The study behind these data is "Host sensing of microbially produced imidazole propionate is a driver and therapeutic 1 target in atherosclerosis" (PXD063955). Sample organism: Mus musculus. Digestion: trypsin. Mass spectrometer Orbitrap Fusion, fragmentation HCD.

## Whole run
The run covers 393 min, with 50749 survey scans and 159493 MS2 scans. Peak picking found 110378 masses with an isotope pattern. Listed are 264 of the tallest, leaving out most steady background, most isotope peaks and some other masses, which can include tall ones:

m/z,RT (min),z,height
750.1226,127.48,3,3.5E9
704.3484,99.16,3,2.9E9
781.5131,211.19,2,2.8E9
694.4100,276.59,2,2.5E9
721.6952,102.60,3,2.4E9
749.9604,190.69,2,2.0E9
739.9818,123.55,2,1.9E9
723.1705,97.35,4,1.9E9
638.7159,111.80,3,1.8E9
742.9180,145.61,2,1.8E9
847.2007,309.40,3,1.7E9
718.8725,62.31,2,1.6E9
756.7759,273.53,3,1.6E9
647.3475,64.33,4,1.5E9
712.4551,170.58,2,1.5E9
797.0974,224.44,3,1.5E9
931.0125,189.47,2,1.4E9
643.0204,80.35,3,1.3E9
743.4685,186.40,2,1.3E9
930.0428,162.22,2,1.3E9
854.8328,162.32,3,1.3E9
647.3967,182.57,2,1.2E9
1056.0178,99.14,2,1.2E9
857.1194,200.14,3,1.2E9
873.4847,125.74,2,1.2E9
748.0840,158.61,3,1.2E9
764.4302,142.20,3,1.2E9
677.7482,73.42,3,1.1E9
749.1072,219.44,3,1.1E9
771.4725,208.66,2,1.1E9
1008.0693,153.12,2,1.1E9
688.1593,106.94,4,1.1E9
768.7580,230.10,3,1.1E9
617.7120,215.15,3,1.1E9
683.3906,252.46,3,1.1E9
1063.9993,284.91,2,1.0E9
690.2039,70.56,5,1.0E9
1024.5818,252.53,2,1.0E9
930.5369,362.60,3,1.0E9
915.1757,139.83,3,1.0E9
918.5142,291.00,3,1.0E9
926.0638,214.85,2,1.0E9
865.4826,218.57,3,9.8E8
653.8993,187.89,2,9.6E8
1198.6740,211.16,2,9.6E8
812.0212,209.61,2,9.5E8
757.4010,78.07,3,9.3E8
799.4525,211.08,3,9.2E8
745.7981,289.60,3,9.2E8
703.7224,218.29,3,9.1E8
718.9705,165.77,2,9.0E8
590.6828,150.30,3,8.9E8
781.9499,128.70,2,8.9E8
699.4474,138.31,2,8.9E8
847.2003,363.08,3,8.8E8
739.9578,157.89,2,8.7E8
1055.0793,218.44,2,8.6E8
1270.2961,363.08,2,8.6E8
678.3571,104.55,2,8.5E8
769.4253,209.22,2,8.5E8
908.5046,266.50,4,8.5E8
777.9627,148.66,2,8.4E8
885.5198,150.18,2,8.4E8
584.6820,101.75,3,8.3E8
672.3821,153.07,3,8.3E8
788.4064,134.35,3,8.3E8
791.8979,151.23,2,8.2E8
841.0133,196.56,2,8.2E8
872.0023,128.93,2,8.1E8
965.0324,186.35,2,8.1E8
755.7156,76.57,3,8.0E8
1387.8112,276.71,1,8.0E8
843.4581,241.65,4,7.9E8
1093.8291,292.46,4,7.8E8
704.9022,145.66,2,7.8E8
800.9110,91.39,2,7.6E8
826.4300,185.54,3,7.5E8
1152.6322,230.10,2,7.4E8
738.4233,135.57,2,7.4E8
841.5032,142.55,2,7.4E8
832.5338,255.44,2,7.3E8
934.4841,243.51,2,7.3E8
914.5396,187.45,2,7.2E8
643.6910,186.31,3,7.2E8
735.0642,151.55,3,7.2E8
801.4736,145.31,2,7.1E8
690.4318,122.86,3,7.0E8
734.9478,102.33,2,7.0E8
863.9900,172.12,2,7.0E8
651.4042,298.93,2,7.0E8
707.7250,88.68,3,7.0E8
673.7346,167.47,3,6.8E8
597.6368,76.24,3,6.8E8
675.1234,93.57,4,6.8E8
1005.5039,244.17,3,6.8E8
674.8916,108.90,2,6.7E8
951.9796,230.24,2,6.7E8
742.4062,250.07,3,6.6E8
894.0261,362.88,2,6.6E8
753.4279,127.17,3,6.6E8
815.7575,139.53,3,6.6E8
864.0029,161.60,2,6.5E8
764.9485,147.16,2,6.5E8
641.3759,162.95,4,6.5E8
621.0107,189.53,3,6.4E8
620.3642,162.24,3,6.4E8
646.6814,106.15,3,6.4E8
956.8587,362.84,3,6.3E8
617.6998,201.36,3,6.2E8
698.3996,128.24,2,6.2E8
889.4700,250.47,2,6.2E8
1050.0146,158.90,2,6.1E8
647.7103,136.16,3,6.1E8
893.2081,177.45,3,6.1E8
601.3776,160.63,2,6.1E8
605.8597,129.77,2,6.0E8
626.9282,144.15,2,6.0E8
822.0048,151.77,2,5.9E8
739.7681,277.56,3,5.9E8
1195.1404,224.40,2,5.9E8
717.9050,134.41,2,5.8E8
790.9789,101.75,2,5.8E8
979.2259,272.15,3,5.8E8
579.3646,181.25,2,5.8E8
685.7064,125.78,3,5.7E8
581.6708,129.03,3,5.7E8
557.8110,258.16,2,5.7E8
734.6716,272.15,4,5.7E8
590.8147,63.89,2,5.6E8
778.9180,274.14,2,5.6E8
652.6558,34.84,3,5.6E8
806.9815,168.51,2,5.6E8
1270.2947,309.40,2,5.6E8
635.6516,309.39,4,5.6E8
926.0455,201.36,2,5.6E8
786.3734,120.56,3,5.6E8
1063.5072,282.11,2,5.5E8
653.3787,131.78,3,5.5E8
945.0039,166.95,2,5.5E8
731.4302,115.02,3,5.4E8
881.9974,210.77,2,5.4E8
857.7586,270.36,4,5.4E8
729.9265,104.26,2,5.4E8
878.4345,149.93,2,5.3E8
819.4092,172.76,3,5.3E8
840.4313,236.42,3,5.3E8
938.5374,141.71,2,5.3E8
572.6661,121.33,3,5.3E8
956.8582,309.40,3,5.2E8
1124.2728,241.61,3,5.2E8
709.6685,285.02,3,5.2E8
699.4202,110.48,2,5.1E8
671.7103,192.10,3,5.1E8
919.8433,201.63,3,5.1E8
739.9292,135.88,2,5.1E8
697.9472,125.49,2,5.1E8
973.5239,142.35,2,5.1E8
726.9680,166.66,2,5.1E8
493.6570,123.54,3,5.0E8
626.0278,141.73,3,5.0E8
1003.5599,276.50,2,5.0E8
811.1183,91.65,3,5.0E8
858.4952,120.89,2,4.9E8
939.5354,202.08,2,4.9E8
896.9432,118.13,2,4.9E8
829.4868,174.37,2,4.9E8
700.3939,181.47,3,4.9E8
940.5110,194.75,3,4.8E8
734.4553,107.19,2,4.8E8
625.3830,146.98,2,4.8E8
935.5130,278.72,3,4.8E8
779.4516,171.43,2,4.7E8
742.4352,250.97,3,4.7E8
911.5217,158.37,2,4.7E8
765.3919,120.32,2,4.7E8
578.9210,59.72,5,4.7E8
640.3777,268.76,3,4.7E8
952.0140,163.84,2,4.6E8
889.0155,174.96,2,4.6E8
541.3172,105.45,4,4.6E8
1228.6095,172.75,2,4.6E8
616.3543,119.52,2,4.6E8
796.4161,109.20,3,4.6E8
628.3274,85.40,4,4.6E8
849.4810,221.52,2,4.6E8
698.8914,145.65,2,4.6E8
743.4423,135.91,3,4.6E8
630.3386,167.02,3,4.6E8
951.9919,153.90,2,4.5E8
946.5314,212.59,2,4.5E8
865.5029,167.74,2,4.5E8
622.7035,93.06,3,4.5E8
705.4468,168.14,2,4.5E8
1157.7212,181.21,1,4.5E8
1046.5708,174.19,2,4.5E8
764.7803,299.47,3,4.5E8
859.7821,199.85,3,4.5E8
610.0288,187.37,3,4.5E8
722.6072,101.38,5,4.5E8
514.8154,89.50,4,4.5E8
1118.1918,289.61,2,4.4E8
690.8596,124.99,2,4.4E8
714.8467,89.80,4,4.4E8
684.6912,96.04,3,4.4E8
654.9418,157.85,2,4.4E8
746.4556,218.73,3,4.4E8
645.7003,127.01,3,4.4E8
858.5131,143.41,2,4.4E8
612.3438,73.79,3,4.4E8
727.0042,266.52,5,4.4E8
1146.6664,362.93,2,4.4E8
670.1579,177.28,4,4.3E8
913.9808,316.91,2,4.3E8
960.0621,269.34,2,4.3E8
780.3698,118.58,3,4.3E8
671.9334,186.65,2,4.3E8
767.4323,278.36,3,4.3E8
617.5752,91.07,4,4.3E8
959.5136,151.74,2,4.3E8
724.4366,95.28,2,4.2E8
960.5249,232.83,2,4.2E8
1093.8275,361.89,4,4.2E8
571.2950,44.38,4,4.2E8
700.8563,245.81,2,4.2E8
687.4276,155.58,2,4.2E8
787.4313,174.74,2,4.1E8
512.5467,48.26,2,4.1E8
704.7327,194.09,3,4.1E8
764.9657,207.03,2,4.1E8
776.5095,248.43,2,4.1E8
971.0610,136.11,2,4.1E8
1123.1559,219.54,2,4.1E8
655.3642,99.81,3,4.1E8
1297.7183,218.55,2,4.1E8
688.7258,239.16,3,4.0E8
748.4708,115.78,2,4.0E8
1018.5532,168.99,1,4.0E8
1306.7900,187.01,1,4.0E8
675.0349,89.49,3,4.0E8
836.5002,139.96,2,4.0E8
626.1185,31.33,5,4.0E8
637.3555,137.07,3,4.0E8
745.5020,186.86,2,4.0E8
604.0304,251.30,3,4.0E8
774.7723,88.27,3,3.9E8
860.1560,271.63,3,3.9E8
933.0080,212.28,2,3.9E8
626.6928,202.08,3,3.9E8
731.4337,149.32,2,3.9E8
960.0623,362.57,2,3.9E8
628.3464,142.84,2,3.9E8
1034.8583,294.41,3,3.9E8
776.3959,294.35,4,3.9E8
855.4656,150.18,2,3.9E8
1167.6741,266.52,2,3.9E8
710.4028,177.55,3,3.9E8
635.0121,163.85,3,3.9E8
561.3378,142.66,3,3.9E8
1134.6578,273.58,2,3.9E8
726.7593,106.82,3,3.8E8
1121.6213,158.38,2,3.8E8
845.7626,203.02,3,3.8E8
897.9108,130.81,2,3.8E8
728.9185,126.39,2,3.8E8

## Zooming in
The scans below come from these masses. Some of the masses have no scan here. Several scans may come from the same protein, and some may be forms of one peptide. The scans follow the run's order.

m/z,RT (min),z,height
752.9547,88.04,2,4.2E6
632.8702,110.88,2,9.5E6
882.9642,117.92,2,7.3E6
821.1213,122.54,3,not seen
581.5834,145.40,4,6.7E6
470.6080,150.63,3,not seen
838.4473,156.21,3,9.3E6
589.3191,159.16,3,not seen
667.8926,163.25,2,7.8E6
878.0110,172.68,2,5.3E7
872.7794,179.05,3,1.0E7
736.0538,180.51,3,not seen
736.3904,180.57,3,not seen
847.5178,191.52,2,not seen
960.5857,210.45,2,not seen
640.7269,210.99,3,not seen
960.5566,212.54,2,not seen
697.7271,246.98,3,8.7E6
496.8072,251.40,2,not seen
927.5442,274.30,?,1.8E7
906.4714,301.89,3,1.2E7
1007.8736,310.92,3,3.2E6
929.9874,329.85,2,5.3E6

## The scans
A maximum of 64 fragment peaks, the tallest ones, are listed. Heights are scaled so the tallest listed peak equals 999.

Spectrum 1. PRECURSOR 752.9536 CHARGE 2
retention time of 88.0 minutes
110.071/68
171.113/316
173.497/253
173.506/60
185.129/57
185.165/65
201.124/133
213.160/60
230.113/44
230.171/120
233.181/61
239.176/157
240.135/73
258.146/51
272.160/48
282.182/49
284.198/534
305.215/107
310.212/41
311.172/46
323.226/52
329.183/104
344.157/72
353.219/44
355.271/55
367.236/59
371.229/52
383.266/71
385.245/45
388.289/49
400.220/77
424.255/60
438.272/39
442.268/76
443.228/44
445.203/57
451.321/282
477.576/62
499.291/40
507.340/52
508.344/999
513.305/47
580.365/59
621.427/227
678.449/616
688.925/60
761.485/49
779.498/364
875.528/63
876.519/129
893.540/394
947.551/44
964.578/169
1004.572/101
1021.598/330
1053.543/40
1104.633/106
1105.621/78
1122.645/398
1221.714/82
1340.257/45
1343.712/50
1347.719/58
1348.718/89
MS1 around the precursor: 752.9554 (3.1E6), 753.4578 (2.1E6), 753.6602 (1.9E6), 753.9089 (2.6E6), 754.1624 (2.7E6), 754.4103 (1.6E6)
Proposed peptide: VAIVTGANTGIGK(tmtpro), probability 0.99
Source protein: Retinol dehydrogenase 11 (Rdh11, Q9QYF1)
Peaks accounted for: b2 at 171.113 | int. AI at 185.129 | int. IV-CO at 185.165 | int. VT at 201.124 | int. IV at 213.160 | int. TGA at 230.113 | int. VTG-H2O at 240.135 | int. VTG at 258.146 | int. TGI at 272.160 | b3 at 284.198 | cleaved tag at 305.215 | int. VTGA at 329.183 | int. TGAN at 344.157 | a4 at 355.271 | int. IVTG at 371.229 | b4 at 383.266 | int. AIVT at 385.245 | y6-H2O++ at 438.272 | y1 at 451.321 | y2 at 508.344 | y3 at 621.427 | y4 at 678.449 | y5-H2O at 761.485 | y5 at 779.498 | y6-H2O at 875.528 | y6-NH3 at 876.519 | y6 at 893.540 | y7-NH3 at 947.551 | y7 at 964.578 | y8-NH3 at 1004.572 | y8 at 1021.598 | y9-H2O at 1104.633 | y9-NH3 at 1105.621 | y9 at 1122.645 | y10 at 1221.714

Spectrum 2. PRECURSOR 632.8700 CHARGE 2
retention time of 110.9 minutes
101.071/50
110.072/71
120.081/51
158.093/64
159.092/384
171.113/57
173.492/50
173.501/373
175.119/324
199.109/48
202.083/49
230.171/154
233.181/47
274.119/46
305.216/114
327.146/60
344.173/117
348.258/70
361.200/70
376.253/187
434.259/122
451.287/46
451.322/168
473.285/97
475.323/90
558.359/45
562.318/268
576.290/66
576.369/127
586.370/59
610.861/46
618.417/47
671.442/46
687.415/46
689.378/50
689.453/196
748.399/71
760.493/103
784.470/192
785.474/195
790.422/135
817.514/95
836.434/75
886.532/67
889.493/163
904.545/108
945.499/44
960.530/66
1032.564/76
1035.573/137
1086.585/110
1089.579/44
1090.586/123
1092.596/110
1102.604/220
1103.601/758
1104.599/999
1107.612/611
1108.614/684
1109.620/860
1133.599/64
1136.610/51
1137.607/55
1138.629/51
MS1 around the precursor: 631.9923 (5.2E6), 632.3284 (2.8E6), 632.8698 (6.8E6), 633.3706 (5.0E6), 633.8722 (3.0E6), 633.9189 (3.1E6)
Proposed peptide: (tmtpro)-AVTLAGSWR, probability 0.99
Source protein: tRNA (34-2'-O)-methyltransferase regulator WDR6 (Wdr6, Q99ME2)
Peaks accounted for: y1-NH3 at 158.093 | immonium W at 159.092 | y1 at 175.119 | cleaved tag at 305.216 | y2-NH3 at 344.173 | a1 at 348.258 | y2 at 361.200 | b1 at 376.253 | b2 at 475.323 | b3-H2O at 558.359 | y5 at 576.290 | b3 at 576.369 | b4-H2O at 671.442 | y6 at 689.378 | b4 at 689.453 | b5 at 760.493 | y7 at 790.422 | b6 at 817.514 | b7-H2O at 886.532 | y8 at 889.493 | b7 at 904.545
Likely interfering peptide: (tmtpro)-EQWSNC(cam)PTIGQIR/3 at m/z 631.66, with y4 at 473.285 | b2 at 562.318 | y5 at 586.370 | y6 at 687.415 | b3 at 748.399 | y7 at 784.470

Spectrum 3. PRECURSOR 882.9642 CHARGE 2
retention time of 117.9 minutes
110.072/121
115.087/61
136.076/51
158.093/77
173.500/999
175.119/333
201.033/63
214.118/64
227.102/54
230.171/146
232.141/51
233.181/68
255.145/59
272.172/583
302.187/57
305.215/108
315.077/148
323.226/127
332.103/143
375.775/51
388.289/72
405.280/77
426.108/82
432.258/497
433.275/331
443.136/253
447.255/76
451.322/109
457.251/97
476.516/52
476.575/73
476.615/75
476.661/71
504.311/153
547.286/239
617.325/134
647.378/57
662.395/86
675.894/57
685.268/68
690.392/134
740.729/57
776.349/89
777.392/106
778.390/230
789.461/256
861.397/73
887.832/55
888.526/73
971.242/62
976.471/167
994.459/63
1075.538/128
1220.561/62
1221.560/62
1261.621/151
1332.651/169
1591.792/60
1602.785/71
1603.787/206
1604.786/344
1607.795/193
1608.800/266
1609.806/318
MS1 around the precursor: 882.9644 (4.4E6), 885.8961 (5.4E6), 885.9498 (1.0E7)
Proposed peptide: (tmtpro)-QAWVVTGGDDSGIR, probability 0.99
Source protein: tRNA (34-2'-O)-methyltransferase regulator WDR6 (Wdr6, Q99ME2)
Peaks accounted for: y1-NH3 at 158.093 | y1 at 175.119 | cleaved tag at 305.215 | a1 at 405.280 | y4 at 432.258 | b1 at 433.275 | b2 at 504.311 | y5 at 547.286 | a3 at 662.395 | b3 at 690.392 | y8 at 776.349 | b4 at 789.461 | b5 at 888.526 | y10 at 976.471 | y11 at 1075.538 | y12 at 1261.621 | y13 at 1332.651

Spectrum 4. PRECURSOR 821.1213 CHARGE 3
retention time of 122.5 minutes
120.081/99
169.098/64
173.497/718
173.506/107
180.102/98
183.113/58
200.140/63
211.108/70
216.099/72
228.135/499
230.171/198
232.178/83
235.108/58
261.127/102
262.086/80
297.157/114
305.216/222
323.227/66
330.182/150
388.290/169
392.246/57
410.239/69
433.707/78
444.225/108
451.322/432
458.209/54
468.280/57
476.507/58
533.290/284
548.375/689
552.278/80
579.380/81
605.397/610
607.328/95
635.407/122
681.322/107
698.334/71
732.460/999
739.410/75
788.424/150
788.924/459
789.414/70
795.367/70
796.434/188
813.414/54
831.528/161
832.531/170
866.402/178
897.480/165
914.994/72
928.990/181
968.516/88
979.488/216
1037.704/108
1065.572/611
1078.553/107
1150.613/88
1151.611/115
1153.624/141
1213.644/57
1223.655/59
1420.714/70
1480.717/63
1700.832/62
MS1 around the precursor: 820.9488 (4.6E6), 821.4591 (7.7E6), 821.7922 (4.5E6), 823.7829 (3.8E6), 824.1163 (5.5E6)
Proposed peptide: (tmtpro)-SC(cam)ENAIVC(cam)WK(tmtpro)PGK(tmtpro), probability 0.98
Source protein: Polycomb protein EED (Eed, Q921E6)
Peaks accounted for: cleaved tag at 305.216 | b1 at 392.246 | y1 at 451.322 | b2 at 552.278 | y3 at 605.397 | b3 at 681.322 | b4 at 795.367 | b5 at 866.402 | b10++ at 928.990 | b11-H2O++ at 968.516 | b6 at 979.488 | y4 at 1037.704 | b7 at 1078.553

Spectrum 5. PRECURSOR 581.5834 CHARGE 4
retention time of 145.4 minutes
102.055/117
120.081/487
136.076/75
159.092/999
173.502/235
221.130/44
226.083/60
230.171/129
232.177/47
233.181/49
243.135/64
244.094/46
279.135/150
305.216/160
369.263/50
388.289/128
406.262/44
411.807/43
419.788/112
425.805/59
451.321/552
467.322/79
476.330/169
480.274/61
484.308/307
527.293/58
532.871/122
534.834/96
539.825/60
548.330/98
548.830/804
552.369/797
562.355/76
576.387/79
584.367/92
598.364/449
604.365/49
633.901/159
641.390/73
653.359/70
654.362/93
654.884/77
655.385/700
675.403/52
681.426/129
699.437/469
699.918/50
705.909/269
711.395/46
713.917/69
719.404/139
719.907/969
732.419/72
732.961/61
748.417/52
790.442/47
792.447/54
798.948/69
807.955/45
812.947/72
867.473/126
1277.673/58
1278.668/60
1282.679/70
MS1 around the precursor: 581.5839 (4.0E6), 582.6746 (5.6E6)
Proposed peptide: (tmtpro)-TK(tmtpro)EEVNEWFTK(tmtpro), probability 0.99
Source protein: mRNA turnover protein 4 homolog (Mrto4, Q9D0I8)
Peaks accounted for: immonium E at 102.055 | immonium F at 120.081 | immonium W at 159.092 | int. NE-H2O at 226.083 | int. NE at 244.094 | cleaved tag at 305.216 | b1 at 406.262 | b2++ at 419.788 | y1 at 451.321 | y10++++ at 480.274 | b3++ at 484.308 | b4-H2O++ at 539.825 | b4++ at 548.830 | y2 at 552.369 | int. K(tmtpro)E at 562.355 | b5++ at 598.364 | b6++ at 655.385 | y3-H2O at 681.426 | y3 at 699.437 | b7-NH3++ at 711.395 | b7++ at 719.907 | b8++ at 812.947

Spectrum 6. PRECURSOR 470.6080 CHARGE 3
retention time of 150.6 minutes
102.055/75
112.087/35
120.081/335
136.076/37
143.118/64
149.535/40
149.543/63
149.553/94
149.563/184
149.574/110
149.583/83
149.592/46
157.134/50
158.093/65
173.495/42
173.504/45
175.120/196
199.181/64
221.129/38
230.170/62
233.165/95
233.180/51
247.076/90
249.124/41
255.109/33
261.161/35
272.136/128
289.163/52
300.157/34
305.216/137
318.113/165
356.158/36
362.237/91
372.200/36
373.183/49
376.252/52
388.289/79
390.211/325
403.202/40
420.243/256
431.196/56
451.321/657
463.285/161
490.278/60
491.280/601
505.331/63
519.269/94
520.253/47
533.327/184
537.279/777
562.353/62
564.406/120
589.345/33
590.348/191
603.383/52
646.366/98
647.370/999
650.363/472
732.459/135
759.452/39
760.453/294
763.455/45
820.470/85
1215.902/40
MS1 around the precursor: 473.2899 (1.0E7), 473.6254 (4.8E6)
Proposed peptide: (tmtpro)-GEVGLLFTNR, probability 0.99
Source protein: mRNA turnover protein 4 homolog (Mrto4, Q9D0I8)
Peaks accounted for: immonium E at 102.055 | immonium R-NH3 at 112.087 | immonium F at 120.081 | y1-NH3 at 158.093 | y1 at 175.120 | int. FT-CO at 221.129 | int. LF-CO at 233.165 | int. FT at 249.124 | int. LF at 261.161 | y2-NH3 at 272.136 | y2 at 289.163 | cleaved tag at 305.216 | b1 at 362.237 | y3-H2O at 372.200 | y3-NH3 at 373.183 | y3 at 390.211 | a2 at 463.285 | b2 at 491.280 | y4-H2O at 519.269 | y4-NH3 at 520.253 | y4 at 537.279 | a3 at 562.353 | b3 at 590.348 | b4 at 647.370 | y5 at 650.363 | a5 at 732.459 | b5 at 760.453 | y6 at 763.455 | y7 at 820.470

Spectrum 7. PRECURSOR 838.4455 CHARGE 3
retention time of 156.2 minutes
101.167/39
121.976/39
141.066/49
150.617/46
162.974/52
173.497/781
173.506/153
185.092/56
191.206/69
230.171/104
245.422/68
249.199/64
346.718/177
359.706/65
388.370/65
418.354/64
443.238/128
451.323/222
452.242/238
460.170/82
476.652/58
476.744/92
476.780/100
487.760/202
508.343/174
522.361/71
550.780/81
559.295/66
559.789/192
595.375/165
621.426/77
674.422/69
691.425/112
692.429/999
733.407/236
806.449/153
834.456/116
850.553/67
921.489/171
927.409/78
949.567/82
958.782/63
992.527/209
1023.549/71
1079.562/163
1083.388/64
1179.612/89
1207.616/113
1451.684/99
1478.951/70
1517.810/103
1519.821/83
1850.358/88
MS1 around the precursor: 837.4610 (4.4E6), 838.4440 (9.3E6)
Proposed peptide: (tmtpro)-EGLETSASGAEDLSGLPSGK(tmtpro), probability 0.99
Source protein: Aggrecan core protein (Acan, Q61282)
Peaks accounted for: int. PS at 185.092 | y4++ at 346.718 | y1 at 451.323 | y2 at 508.343 | y3 at 595.375 | y4-H2O at 674.422 | y4 at 692.429 | b4 at 733.407 | b5 at 834.456 | b6 at 921.489 | y7 at 949.567 | b7 at 992.527 | b8 at 1079.562 | b10 at 1207.616 | b12 at 1451.684

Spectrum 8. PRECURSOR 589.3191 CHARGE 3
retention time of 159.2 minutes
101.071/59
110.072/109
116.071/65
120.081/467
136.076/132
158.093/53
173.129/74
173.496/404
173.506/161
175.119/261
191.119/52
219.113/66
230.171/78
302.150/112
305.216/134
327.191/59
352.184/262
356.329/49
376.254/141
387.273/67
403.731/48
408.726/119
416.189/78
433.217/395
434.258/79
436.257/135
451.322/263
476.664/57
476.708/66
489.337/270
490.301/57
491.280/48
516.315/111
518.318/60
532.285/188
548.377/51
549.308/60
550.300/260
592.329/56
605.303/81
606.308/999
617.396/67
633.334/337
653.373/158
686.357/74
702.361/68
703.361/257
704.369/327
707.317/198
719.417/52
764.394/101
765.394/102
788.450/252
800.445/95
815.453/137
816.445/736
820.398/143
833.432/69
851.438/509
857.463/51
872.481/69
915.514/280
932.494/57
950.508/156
Proposed peptide: (tmtpro)-EGDPLVFATVGSNR, probability 0.99
Source protein: Polycomb protein EED (Eed, Q921E6)
Peaks accounted for: immonium F at 120.081 | y1-NH3 at 158.093 | y1 at 175.119 | int. FA-CO at 191.119 | int. FA at 219.113 | cleaved tag at 305.216 | y4-NH3 at 416.189 | y4 at 433.217 | b1 at 434.258 | b2 at 491.280 | y5 at 532.285 | b3 at 606.308 | y6 at 633.334 | y7-H2O at 686.357 | b4 at 703.361 | y7 at 704.369 | a5 at 788.450 | b5 at 816.445 | y8-H2O at 833.432 | y8 at 851.438 | b6 at 915.514 | y9-H2O at 932.494 | y9 at 950.508
Likely interfering peptide: (tmtpro)-MNVDQAFHELVR/3 at m/z 588.32, with y3 at 387.273 | y4 at 516.315 | b2 at 550.300 | y5 at 653.373 | b4 at 764.394 | y6 at 800.445

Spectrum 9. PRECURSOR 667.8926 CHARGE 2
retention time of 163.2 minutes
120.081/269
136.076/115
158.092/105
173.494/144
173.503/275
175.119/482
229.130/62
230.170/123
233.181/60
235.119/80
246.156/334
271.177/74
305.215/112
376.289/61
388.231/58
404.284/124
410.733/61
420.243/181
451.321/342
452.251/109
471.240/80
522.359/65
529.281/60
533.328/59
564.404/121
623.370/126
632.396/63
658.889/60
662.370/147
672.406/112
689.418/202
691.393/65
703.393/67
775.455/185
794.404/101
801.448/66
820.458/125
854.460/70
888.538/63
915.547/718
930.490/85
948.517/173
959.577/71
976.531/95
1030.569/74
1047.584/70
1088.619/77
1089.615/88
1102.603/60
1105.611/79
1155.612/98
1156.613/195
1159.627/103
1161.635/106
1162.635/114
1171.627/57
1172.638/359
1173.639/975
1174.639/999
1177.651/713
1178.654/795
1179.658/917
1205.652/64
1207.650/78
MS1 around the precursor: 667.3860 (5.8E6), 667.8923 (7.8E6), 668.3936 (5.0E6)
Proposed peptide: (tmtpro)-DVLGMQVLR, probability 0.95
Source protein: Glyoxalase domain-containing protein 4 (Glod4, Q9CPV4)
Peaks accounted for: y1-NH3 at 158.092 | y1 at 175.119 | y2-NH3 at 271.177 | cleaved tag at 305.215 | b1 at 420.243 | b3 at 632.396 | precursor-H2O++ at 658.889 | b4 at 689.418 | y6 at 703.393 | b5 at 820.458 | y8 at 915.547 | b6 at 948.517 | b7 at 1047.584
Likely interfering peptide: (tmtpro)-VEELLAEAR/2 at m/z 667.39, with y2 at 246.156 | b2 at 533.328 | b3 at 662.370 | y6 at 672.406 | b4 at 775.455 | y7 at 801.448 | b5 at 888.538 | y8 at 930.490 | b6 at 959.577 | b7 at 1088.619

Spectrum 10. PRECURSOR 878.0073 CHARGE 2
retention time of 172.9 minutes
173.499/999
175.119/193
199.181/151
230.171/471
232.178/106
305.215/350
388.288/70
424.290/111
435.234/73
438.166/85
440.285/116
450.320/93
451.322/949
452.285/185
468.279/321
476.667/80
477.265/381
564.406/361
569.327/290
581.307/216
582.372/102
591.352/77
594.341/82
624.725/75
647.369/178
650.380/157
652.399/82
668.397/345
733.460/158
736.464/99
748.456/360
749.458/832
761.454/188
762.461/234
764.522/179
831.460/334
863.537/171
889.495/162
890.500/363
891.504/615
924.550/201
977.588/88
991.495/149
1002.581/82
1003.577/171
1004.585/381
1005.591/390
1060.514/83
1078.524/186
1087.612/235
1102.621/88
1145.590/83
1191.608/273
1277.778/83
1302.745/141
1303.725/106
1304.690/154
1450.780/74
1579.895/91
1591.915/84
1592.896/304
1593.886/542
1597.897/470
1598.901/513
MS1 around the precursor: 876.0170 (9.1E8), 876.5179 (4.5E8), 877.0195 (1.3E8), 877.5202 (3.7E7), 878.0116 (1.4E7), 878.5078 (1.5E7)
Proposed peptide: (tmtpro)-YTVYC(cam)SLIK(tmtpro), probability 0.99
Source protein: Eukaryotic translation initiation factor 3 subunit M (Eif3m, Q99JX4)
Peaks accounted for: cleaved tag at 305.215 | a1 at 440.285 | y1 at 451.322 | b1 at 468.279 | y2 at 564.406 | b2 at 569.327 | b3-H2O at 650.380 | b3 at 668.397 | y4 at 764.522 | b4 at 831.460 | y5 at 924.550 | b5 at 991.495 | b6-H2O at 1060.514 | b6 at 1078.524 | y6 at 1087.612 | b7 at 1191.608 | b8 at 1304.690

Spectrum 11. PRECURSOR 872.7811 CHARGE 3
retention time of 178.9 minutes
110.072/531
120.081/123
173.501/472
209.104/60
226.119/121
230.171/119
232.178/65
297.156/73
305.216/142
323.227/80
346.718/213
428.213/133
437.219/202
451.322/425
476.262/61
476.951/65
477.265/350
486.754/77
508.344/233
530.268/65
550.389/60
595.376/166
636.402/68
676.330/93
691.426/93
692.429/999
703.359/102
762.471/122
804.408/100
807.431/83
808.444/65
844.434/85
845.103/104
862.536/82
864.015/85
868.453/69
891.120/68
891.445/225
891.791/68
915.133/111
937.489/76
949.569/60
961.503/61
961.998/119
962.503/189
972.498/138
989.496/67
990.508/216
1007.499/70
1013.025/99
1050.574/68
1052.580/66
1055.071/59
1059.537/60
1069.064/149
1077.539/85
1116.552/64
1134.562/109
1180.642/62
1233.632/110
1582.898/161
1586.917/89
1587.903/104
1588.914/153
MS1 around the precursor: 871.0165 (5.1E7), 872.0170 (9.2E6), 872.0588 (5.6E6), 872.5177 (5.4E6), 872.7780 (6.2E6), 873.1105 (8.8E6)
Proposed peptide: (tmtpro)-GDPETSVSGVGDDFSGLPSGK(tmtpro), probability 0.99
Source protein: Aggrecan core protein (Acan, Q61282)
Peaks accounted for: immonium F at 120.081 | cleaved tag at 305.216 | y4++ at 346.718 | y1 at 451.322 | b2 at 477.265 | y2 at 508.344 | y3 at 595.376 | y4 at 692.429 | b4 at 703.359 | b5 at 804.408 | y6 at 862.536 | b6 at 891.445 | y7 at 949.569 | b7-H2O at 972.498 | b7 at 990.508 | b8-H2O at 1059.537 | b8 at 1077.539 | b9-H2O at 1116.552 | b9 at 1134.562 | b10 at 1233.632

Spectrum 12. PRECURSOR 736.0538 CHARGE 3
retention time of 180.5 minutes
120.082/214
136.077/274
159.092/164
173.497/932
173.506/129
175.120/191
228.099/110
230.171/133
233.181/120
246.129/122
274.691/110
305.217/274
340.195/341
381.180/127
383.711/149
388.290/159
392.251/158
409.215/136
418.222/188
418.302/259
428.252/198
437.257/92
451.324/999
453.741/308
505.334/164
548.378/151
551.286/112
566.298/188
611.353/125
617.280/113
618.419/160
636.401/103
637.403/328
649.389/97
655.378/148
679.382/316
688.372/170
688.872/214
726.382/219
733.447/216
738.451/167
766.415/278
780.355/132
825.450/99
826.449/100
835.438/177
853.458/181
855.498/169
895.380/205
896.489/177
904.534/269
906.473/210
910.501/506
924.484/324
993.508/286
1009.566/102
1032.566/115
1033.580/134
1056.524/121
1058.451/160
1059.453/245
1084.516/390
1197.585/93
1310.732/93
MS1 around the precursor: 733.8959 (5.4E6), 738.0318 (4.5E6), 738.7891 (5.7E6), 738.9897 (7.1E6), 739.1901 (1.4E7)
Proposed peptide: (tmtpro)-C(cam)TLSSAC(cam)LVGDTWK(tmtpro), probability 0.99
Source protein: tRNA (34-2'-O)-methyltransferase regulator WDR6 (Wdr6, Q99ME2)
Peaks accounted for: immonium W at 159.092 | cleaved tag at 305.217 | a1 at 437.257 | y1 at 451.324 | b2 at 566.298 | y2 at 637.403 | b3 at 679.382 | y3 at 738.451 | b4 at 766.415 | b5-H2O at 835.438 | a6 at 896.489 | b6-H2O at 906.473 | y5 at 910.501 | b6 at 924.484 | y6 at 1009.566 | a7 at 1056.524 | b7 at 1084.516

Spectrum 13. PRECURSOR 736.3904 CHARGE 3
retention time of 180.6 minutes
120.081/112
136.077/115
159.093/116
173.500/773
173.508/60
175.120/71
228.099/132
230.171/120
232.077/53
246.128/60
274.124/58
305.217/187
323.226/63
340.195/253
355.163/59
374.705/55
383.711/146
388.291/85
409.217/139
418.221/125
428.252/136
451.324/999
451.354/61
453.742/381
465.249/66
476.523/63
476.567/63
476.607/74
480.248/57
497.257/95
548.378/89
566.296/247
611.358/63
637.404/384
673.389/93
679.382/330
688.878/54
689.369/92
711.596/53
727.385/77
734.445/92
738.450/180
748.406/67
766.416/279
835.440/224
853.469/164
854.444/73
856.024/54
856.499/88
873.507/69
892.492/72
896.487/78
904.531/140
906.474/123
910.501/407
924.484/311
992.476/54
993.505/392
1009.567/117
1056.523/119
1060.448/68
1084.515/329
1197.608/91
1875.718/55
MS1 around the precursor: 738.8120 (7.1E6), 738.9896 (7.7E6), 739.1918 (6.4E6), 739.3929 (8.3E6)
Proposed peptide: (tmtpro)-C(cam)TLSSAC(cam)LVGDTWK(tmtpro) as its M+1 isotope, probability 0.99
Source protein: tRNA (34-2'-O)-methyltransferase regulator WDR6 (Wdr6, Q99ME2)
Peaks accounted for: immonium W at 159.093 | int. AC(cam) at 232.077 | int. C(cam)L-CO at 246.128 | int. C(cam)L at 274.124 | cleaved tag at 305.217 | y1 at 451.324 | b1 at 465.249 | b2 at 566.296 | y2 at 637.404 | b3 at 679.382 | y3 at 738.450 | b4-H2O at 748.406 | b4 at 766.416 | b5-H2O at 835.440 | y5-H2O at 892.492 | a6 at 896.487 | b6-H2O at 906.474 | y5 at 910.501 | b6 at 924.484 | y6 at 1009.567 | a7 at 1056.523 | b7 at 1084.515 | b8 at 1197.608

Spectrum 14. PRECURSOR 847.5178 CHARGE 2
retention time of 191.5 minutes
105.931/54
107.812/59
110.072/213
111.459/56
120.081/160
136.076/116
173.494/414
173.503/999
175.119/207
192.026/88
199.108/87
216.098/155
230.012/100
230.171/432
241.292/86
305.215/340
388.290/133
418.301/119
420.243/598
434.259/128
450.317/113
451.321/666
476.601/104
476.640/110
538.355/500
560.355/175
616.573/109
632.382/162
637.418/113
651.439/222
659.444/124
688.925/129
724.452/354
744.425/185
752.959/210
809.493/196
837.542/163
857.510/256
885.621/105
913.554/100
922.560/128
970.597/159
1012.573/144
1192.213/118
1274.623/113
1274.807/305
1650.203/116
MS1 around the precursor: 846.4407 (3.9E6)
Proposed peptide: (tmtpro)-DPNLLLSVSK(tmtpro), probability 0.99
Source protein: Polycomb protein EED (Eed, Q921E6)
Peaks accounted for: cleaved tag at 305.215 | b1 at 420.243 | y1 at 451.321 | y2 at 538.355 | y3 at 637.418 | y4 at 724.452 | b4 at 744.425 | y5 at 837.542 | b5 at 857.510 | b6 at 970.597 | y9 at 1274.807

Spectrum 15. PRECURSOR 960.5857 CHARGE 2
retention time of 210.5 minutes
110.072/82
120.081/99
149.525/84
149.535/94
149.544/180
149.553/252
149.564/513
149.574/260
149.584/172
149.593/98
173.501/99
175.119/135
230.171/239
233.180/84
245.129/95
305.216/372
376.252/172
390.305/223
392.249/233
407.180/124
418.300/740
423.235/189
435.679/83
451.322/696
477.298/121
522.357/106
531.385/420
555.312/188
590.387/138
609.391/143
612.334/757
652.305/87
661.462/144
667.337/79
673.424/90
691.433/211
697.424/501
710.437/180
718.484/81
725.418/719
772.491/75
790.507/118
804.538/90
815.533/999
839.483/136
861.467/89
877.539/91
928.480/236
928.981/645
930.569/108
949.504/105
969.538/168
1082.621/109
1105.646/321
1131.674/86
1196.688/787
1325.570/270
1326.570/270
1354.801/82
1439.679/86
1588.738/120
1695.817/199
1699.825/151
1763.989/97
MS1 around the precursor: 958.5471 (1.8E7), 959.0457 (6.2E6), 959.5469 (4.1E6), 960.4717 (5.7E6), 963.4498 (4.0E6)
Proposed peptide: (tmtpro)-ATLTVSLDPGPLK(tmtpro), probability 0.99
Source protein: mRNA turnover protein 4 homolog (Mrto4, Q9D0I8)
Peaks accounted for: cleaved tag at 305.216 | b1 at 376.252 | y1 at 451.322 | b2 at 477.298 | b3 at 590.387 | y3 at 661.462 | b4-H2O at 673.424 | b4 at 691.433 | y4 at 718.484 | b5-H2O at 772.491 | b5 at 790.507 | y5 at 815.533 | b6 at 877.539 | y6 at 930.569 | b8 at 1105.646
Likely interfering peptide: (tmtpro)-SYGIPFIETSAK(tmtpro)/2 at m/z 961.04, with y2 at 522.357 | b2 at 555.312 | y3 at 609.391 | b3 at 612.334 | y4 at 710.437 | b4 at 725.418 | y5 at 839.483 | b6 at 969.538 | b7 at 1082.621 | y8 at 1196.688

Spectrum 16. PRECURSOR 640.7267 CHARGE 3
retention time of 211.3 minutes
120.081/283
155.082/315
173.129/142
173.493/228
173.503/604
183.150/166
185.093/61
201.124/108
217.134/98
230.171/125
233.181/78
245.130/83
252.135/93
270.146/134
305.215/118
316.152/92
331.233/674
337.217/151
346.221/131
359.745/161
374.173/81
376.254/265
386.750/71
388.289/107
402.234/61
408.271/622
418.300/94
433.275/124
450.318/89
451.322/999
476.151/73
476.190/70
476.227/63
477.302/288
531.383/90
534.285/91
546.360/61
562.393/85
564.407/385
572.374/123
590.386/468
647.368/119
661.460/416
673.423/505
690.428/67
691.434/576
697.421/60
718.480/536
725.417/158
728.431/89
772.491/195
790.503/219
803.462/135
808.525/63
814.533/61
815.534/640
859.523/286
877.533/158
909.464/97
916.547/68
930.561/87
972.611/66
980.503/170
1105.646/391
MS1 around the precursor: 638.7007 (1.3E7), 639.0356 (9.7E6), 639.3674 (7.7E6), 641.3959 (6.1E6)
The same neutral mass as scan 15, in a different charge state. Shared peaks include scan 15's b5, b6, b8, y1, y3, y4, y5 and y6.
Proposed peptide: (tmtpro)-ATLTVSLDPGPLK(tmtpro), probability 0.99
Source protein: mRNA turnover protein 4 homolog (Mrto4, Q9D0I8)
Peaks accounted for: int. PG at 155.082 | int. TV-CO at 173.129 | int. TV at 201.124 | int. PGP at 252.135 | cleaved tag at 305.215 | int. SLD at 316.152 | y3++ at 331.233 | y4++ at 359.745 | b1 at 376.254 | y5++ at 408.271 | y1 at 451.322 | b2 at 477.302 | a3 at 562.393 | y2 at 564.407 | b3-H2O at 572.374 | b3 at 590.386 | y3 at 661.460 | b4-H2O at 673.423 | b4 at 691.434 | y4 at 718.480 | b5-H2O at 772.491 | b5 at 790.503 | y5 at 815.534 | b6-H2O at 859.523 | b6 at 877.533 | y6 at 930.561 | b7-H2O at 972.611 | b8 at 1105.646

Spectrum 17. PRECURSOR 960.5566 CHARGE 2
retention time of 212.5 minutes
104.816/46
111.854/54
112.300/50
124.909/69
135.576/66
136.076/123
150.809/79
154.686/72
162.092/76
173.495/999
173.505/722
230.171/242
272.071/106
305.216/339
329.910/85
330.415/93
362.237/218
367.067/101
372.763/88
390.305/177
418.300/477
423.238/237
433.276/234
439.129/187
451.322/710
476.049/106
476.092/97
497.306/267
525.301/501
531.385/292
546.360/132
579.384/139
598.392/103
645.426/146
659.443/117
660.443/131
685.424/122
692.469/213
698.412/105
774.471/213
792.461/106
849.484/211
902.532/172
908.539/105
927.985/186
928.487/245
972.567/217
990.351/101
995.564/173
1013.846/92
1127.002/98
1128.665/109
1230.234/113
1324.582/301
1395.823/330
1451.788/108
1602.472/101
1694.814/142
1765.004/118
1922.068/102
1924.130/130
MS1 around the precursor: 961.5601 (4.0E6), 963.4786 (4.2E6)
Proposed peptide: (tmtpro)-GYPGLGVSSLSFK(tmtpro), probability 0.99
Source protein: tRNA (34-2'-O)-methyltransferase regulator WDR6 (Wdr6, Q99ME2)
Peaks accounted for: immonium Y at 136.076 | cleaved tag at 305.216 | b1 at 362.237 | y1 at 451.322 | a2 at 497.306 | b2 at 525.301 | y2 at 598.392 | y3 at 685.424 | y11++ at 698.412 | b5 at 792.461 | b6 at 849.484 | y6 at 972.567 | y8 at 1128.665 | y11 at 1395.823 | b12-H2O at 1451.788

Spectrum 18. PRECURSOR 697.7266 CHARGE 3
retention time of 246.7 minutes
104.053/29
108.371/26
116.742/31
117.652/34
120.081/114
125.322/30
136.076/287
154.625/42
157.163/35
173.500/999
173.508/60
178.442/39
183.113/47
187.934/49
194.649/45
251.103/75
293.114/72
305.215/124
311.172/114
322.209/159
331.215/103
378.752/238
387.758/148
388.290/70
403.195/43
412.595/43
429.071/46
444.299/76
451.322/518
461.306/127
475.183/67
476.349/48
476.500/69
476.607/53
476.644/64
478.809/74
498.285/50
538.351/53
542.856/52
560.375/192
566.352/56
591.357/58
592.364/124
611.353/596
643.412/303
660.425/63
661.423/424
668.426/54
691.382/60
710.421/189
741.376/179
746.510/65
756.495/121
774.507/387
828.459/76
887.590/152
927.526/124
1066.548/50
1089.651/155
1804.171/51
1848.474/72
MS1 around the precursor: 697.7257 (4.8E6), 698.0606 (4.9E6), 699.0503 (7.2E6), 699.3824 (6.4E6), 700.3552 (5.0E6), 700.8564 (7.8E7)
Proposed peptide: (tmtpro)-GVVTLLSDYEVC(cam)K(tmtpro), probability 0.99
Source protein: mRNA turnover protein 4 homolog (Mrto4, Q9D0I8)
Peaks accounted for: immonium Y at 136.076 | int. YE at 293.114 | cleaved tag at 305.215 | y1 at 451.322 | b2 at 461.306 | b3 at 560.375 | y2 at 611.353 | b4-H2O at 643.412 | b4 at 661.423 | y3 at 710.421 | a5 at 746.510 | b5-H2O at 756.495 | b5 at 774.507 | b6 at 887.590 | b8 at 1089.651

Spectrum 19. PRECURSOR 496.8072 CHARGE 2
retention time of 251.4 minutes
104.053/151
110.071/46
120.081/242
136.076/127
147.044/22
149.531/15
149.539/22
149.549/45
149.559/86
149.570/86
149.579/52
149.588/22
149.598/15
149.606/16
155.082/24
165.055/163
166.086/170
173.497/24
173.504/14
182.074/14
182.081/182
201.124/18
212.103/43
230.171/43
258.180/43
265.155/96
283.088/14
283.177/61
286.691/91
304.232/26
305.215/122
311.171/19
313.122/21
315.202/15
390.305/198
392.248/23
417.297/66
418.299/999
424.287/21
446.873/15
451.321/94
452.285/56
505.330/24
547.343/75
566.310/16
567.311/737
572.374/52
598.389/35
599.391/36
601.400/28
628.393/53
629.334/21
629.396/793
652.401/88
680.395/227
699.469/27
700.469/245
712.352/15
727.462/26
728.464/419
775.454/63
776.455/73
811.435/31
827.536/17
Proposed peptide: (tmtpro)-LPGGVVF, probability 0.95
Source protein: Aggrecan core protein (Acan, Q61282)
Peaks accounted for: immonium F at 120.081 | int. PG at 155.082 | y1 at 166.086 | int. PGG at 212.103 | y2 at 265.155 | cleaved tag at 305.215 | int. PGGV at 311.171 | a1 at 390.305 | b1 at 418.299 | b3 at 572.374 | a4 at 601.400 | b4 at 629.396 | a5 at 700.469 | b5 at 728.464 | b6 at 827.536

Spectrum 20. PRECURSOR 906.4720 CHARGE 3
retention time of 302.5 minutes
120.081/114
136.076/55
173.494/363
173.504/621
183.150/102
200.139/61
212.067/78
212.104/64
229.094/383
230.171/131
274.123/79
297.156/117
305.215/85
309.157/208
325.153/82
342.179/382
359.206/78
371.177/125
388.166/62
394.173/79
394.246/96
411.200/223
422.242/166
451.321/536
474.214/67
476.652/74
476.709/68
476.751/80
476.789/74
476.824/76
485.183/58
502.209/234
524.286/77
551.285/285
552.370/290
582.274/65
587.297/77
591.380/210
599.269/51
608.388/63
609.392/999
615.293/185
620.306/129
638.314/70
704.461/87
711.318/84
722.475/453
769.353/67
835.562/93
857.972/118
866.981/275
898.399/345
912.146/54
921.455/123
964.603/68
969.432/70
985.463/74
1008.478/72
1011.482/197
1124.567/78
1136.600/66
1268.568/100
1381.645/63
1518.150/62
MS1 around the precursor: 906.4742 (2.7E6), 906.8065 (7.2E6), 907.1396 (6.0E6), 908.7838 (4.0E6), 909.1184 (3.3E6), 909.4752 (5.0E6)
Proposed peptide: NNLC(cam)LPIC(cam)PPNIESMEILGTK(tmtpro), probability 0.99
Source protein: Lymphocyte antigen 6A-2/6E-1 (Ly6a, P05533)
Peaks accounted for: b2-NH3 at 212.067 | int. PN at 212.104 | b2 at 229.094 | int. LC(cam) at 274.123 | cleaved tag at 305.215 | int. PPN at 309.157 | b3-NH3 at 325.153 | b3 at 342.179 | int. C(cam)LP at 371.177 | int. NLC(cam) at 388.166 | int. PPNI at 422.242 | y1 at 451.321 | a4 at 474.214 | b4-NH3 at 485.183 | b4 at 502.209 | int. PPNIE at 551.285 | y2 at 552.370 | a5 at 587.297 | y3-H2O at 591.380 | y3 at 609.392 | b5 at 615.293 | int. PPNIES at 638.314 | y4-H2O at 704.461 | y4 at 722.475 | y5 at 835.562 | y13-H2O++ at 857.972 | y13++ at 866.981 | y6 at 964.603 | b8 at 985.463

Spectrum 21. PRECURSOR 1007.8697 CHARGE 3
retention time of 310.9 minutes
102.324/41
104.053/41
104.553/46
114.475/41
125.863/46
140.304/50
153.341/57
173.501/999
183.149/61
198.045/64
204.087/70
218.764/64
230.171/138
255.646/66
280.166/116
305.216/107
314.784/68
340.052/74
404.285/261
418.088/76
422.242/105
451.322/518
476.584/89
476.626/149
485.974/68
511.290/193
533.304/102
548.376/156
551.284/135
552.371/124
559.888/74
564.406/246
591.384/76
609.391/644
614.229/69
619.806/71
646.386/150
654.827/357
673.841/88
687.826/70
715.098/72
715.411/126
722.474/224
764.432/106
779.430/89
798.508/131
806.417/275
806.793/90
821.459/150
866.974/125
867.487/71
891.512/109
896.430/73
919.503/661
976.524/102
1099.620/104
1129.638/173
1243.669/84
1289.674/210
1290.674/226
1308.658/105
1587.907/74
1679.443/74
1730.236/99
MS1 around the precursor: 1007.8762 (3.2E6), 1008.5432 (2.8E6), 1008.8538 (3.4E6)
Compared with scan 20, the neutral mass is about 304.19 Da heavier. Shared peaks include that scan's y1, y2, y3, y4 and y13++. Moved by the same mass: that scan's b3 to 646.386, b4 to 806.417, b5 to 919.503, b8 to 1289.674.
Proposed peptide: (tmtpro)-NNLC(cam)LPIC(cam)PPNIESMEILGTK(tmtpro), probability 0.99
Source protein: Lymphocyte antigen 6A-2/6E-1 (Ly6a, P05533)
Peaks accounted for: immonium M at 104.053 | cleaved tag at 305.216 | int. PPNI at 422.242 | y1 at 451.322 | b2 at 533.304 | int. PPNIE at 551.284 | y2 at 552.371 | y3-H2O at 591.384 | y3 at 609.391 | b3 at 646.386 | y4 at 722.474 | b4 at 806.417 | y13++ at 866.974 | a5 at 891.512 | b5 at 919.503 | b7 at 1129.638 | b8 at 1289.674 | b8 isotope at 1290.674
Likely interfering peptide: (tmtpro)-VSC(cam)LGVTDDGMAVATGSWDSFLK(tmtpro)/3 at m/z 1008.85, with y2 at 564.406 | b4 at 764.432 | y4 at 798.508 | b5 at 821.459 | y6 at 1099.620 | y8 at 1243.669

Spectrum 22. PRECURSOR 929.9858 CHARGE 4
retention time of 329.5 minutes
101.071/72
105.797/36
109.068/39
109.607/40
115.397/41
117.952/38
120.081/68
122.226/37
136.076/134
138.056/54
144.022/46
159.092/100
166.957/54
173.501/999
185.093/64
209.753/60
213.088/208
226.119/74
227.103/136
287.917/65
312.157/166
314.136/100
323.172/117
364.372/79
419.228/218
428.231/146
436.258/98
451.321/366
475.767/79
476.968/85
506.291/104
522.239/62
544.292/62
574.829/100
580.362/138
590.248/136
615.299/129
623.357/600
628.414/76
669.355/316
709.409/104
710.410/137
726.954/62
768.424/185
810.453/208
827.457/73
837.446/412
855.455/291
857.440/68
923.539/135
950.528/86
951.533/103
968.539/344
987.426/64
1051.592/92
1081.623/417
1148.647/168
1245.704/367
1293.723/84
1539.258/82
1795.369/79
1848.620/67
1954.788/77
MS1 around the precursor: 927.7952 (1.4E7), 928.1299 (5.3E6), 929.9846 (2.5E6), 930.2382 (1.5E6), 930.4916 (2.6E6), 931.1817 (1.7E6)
Proposed peptide: unidentified
Some peaks fit a peptide that may have been co-isolated: (tmtpro)-SNYVSLLPDVYDWPESSLTPPQITEEK(tmtpro)/4 at m/z 929.73, with y1 at 451.321 | b2 at 506.291 | y2 at 580.362 | b3 at 669.355 | y3 at 709.409 | b4 at 768.424 | y4 at 810.453 | b5 at 855.455 | y5 at 923.539 | b6 at 968.539 | y6 at 1051.592 | b7 at 1081.623 | y7 at 1148.647 | y8 at 1245.704

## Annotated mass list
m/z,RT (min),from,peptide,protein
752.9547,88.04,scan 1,VAIVTGANTGIGK(tmtpro),Rdh11
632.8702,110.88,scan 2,(tmtpro)-AVTLAGSWR,Wdr6
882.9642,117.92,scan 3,(tmtpro)-QAWVVTGGDDSGIR,Wdr6
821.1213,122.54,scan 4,(tmtpro)-SC(cam)ENAIVC(cam)WK(tmtpro)PGK(tmtpro),Eed
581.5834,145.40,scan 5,(tmtpro)-TK(tmtpro)EEVNEWFTK(tmtpro),Mrto4
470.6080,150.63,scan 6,(tmtpro)-GEVGLLFTNR,Mrto4
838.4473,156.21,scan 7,(tmtpro)-EGLETSASGAEDLSGLPSGK(tmtpro),Acan
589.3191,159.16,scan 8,(tmtpro)-EGDPLVFATVGSNR,Eed
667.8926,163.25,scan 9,(tmtpro)-DVLGMQVLR,Glod4
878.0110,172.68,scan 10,(tmtpro)-YTVYC(cam)SLIK(tmtpro),Eif3m
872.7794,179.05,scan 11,(tmtpro)-GDPETSVSGVGDDFSGLPSGK(tmtpro),Acan
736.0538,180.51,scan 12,(tmtpro)-C(cam)TLSSAC(cam)LVGDTWK(tmtpro),Wdr6
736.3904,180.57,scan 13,(tmtpro)-C(cam)TLSSAC(cam)LVGDTWK(tmtpro) as its M+1 isotope,Wdr6
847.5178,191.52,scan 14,(tmtpro)-DPNLLLSVSK(tmtpro),Eed
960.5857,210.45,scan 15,(tmtpro)-ATLTVSLDPGPLK(tmtpro),Mrto4
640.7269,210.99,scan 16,(tmtpro)-ATLTVSLDPGPLK(tmtpro),Mrto4
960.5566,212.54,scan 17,(tmtpro)-GYPGLGVSSLSFK(tmtpro),Wdr6
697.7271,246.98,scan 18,(tmtpro)-GVVTLLSDYEVC(cam)K(tmtpro),Mrto4
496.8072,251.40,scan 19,(tmtpro)-LPGGVVF,Acan
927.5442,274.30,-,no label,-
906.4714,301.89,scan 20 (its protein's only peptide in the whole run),NNLC(cam)LPIC(cam)PPNIESMEILGTK(tmtpro),Ly6a (rests on one peptide)
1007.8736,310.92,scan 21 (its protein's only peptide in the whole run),(tmtpro)-NNLC(cam)LPIC(cam)PPNIESMEILGTK(tmtpro),Ly6a (rests on one peptide)
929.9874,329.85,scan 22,no label,-

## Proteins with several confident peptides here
- Scans 2, 3, 12, 13 and 17: 4 peptides of tRNA (34-2'-O)-methyltransferase regulator WDR6 (Wdr6, Q99ME2). These scans cover residues 158-171, 310-323, 331-343 and 353-361 of its 1125 residues.
- Scans 4, 8 and 14: 3 peptides of Polycomb protein EED (Eed, Q921E6). These scans cover residues 107-120, 202-211 and 323-335 of its 441 residues.
- Scans 5, 6, 15, 16 and 18: 4 peptides of mRNA turnover protein 4 homolog (Mrto4, Q9D0I8). These scans cover residues 98-118, 131-143 and 165-177 of its 239 residues.
- Scans 7, 11 and 19: 3 peptides of Aggrecan core protein (Acan, Q61282). These scans cover residues 483-489 and 1172-1212 of its 2132 residues.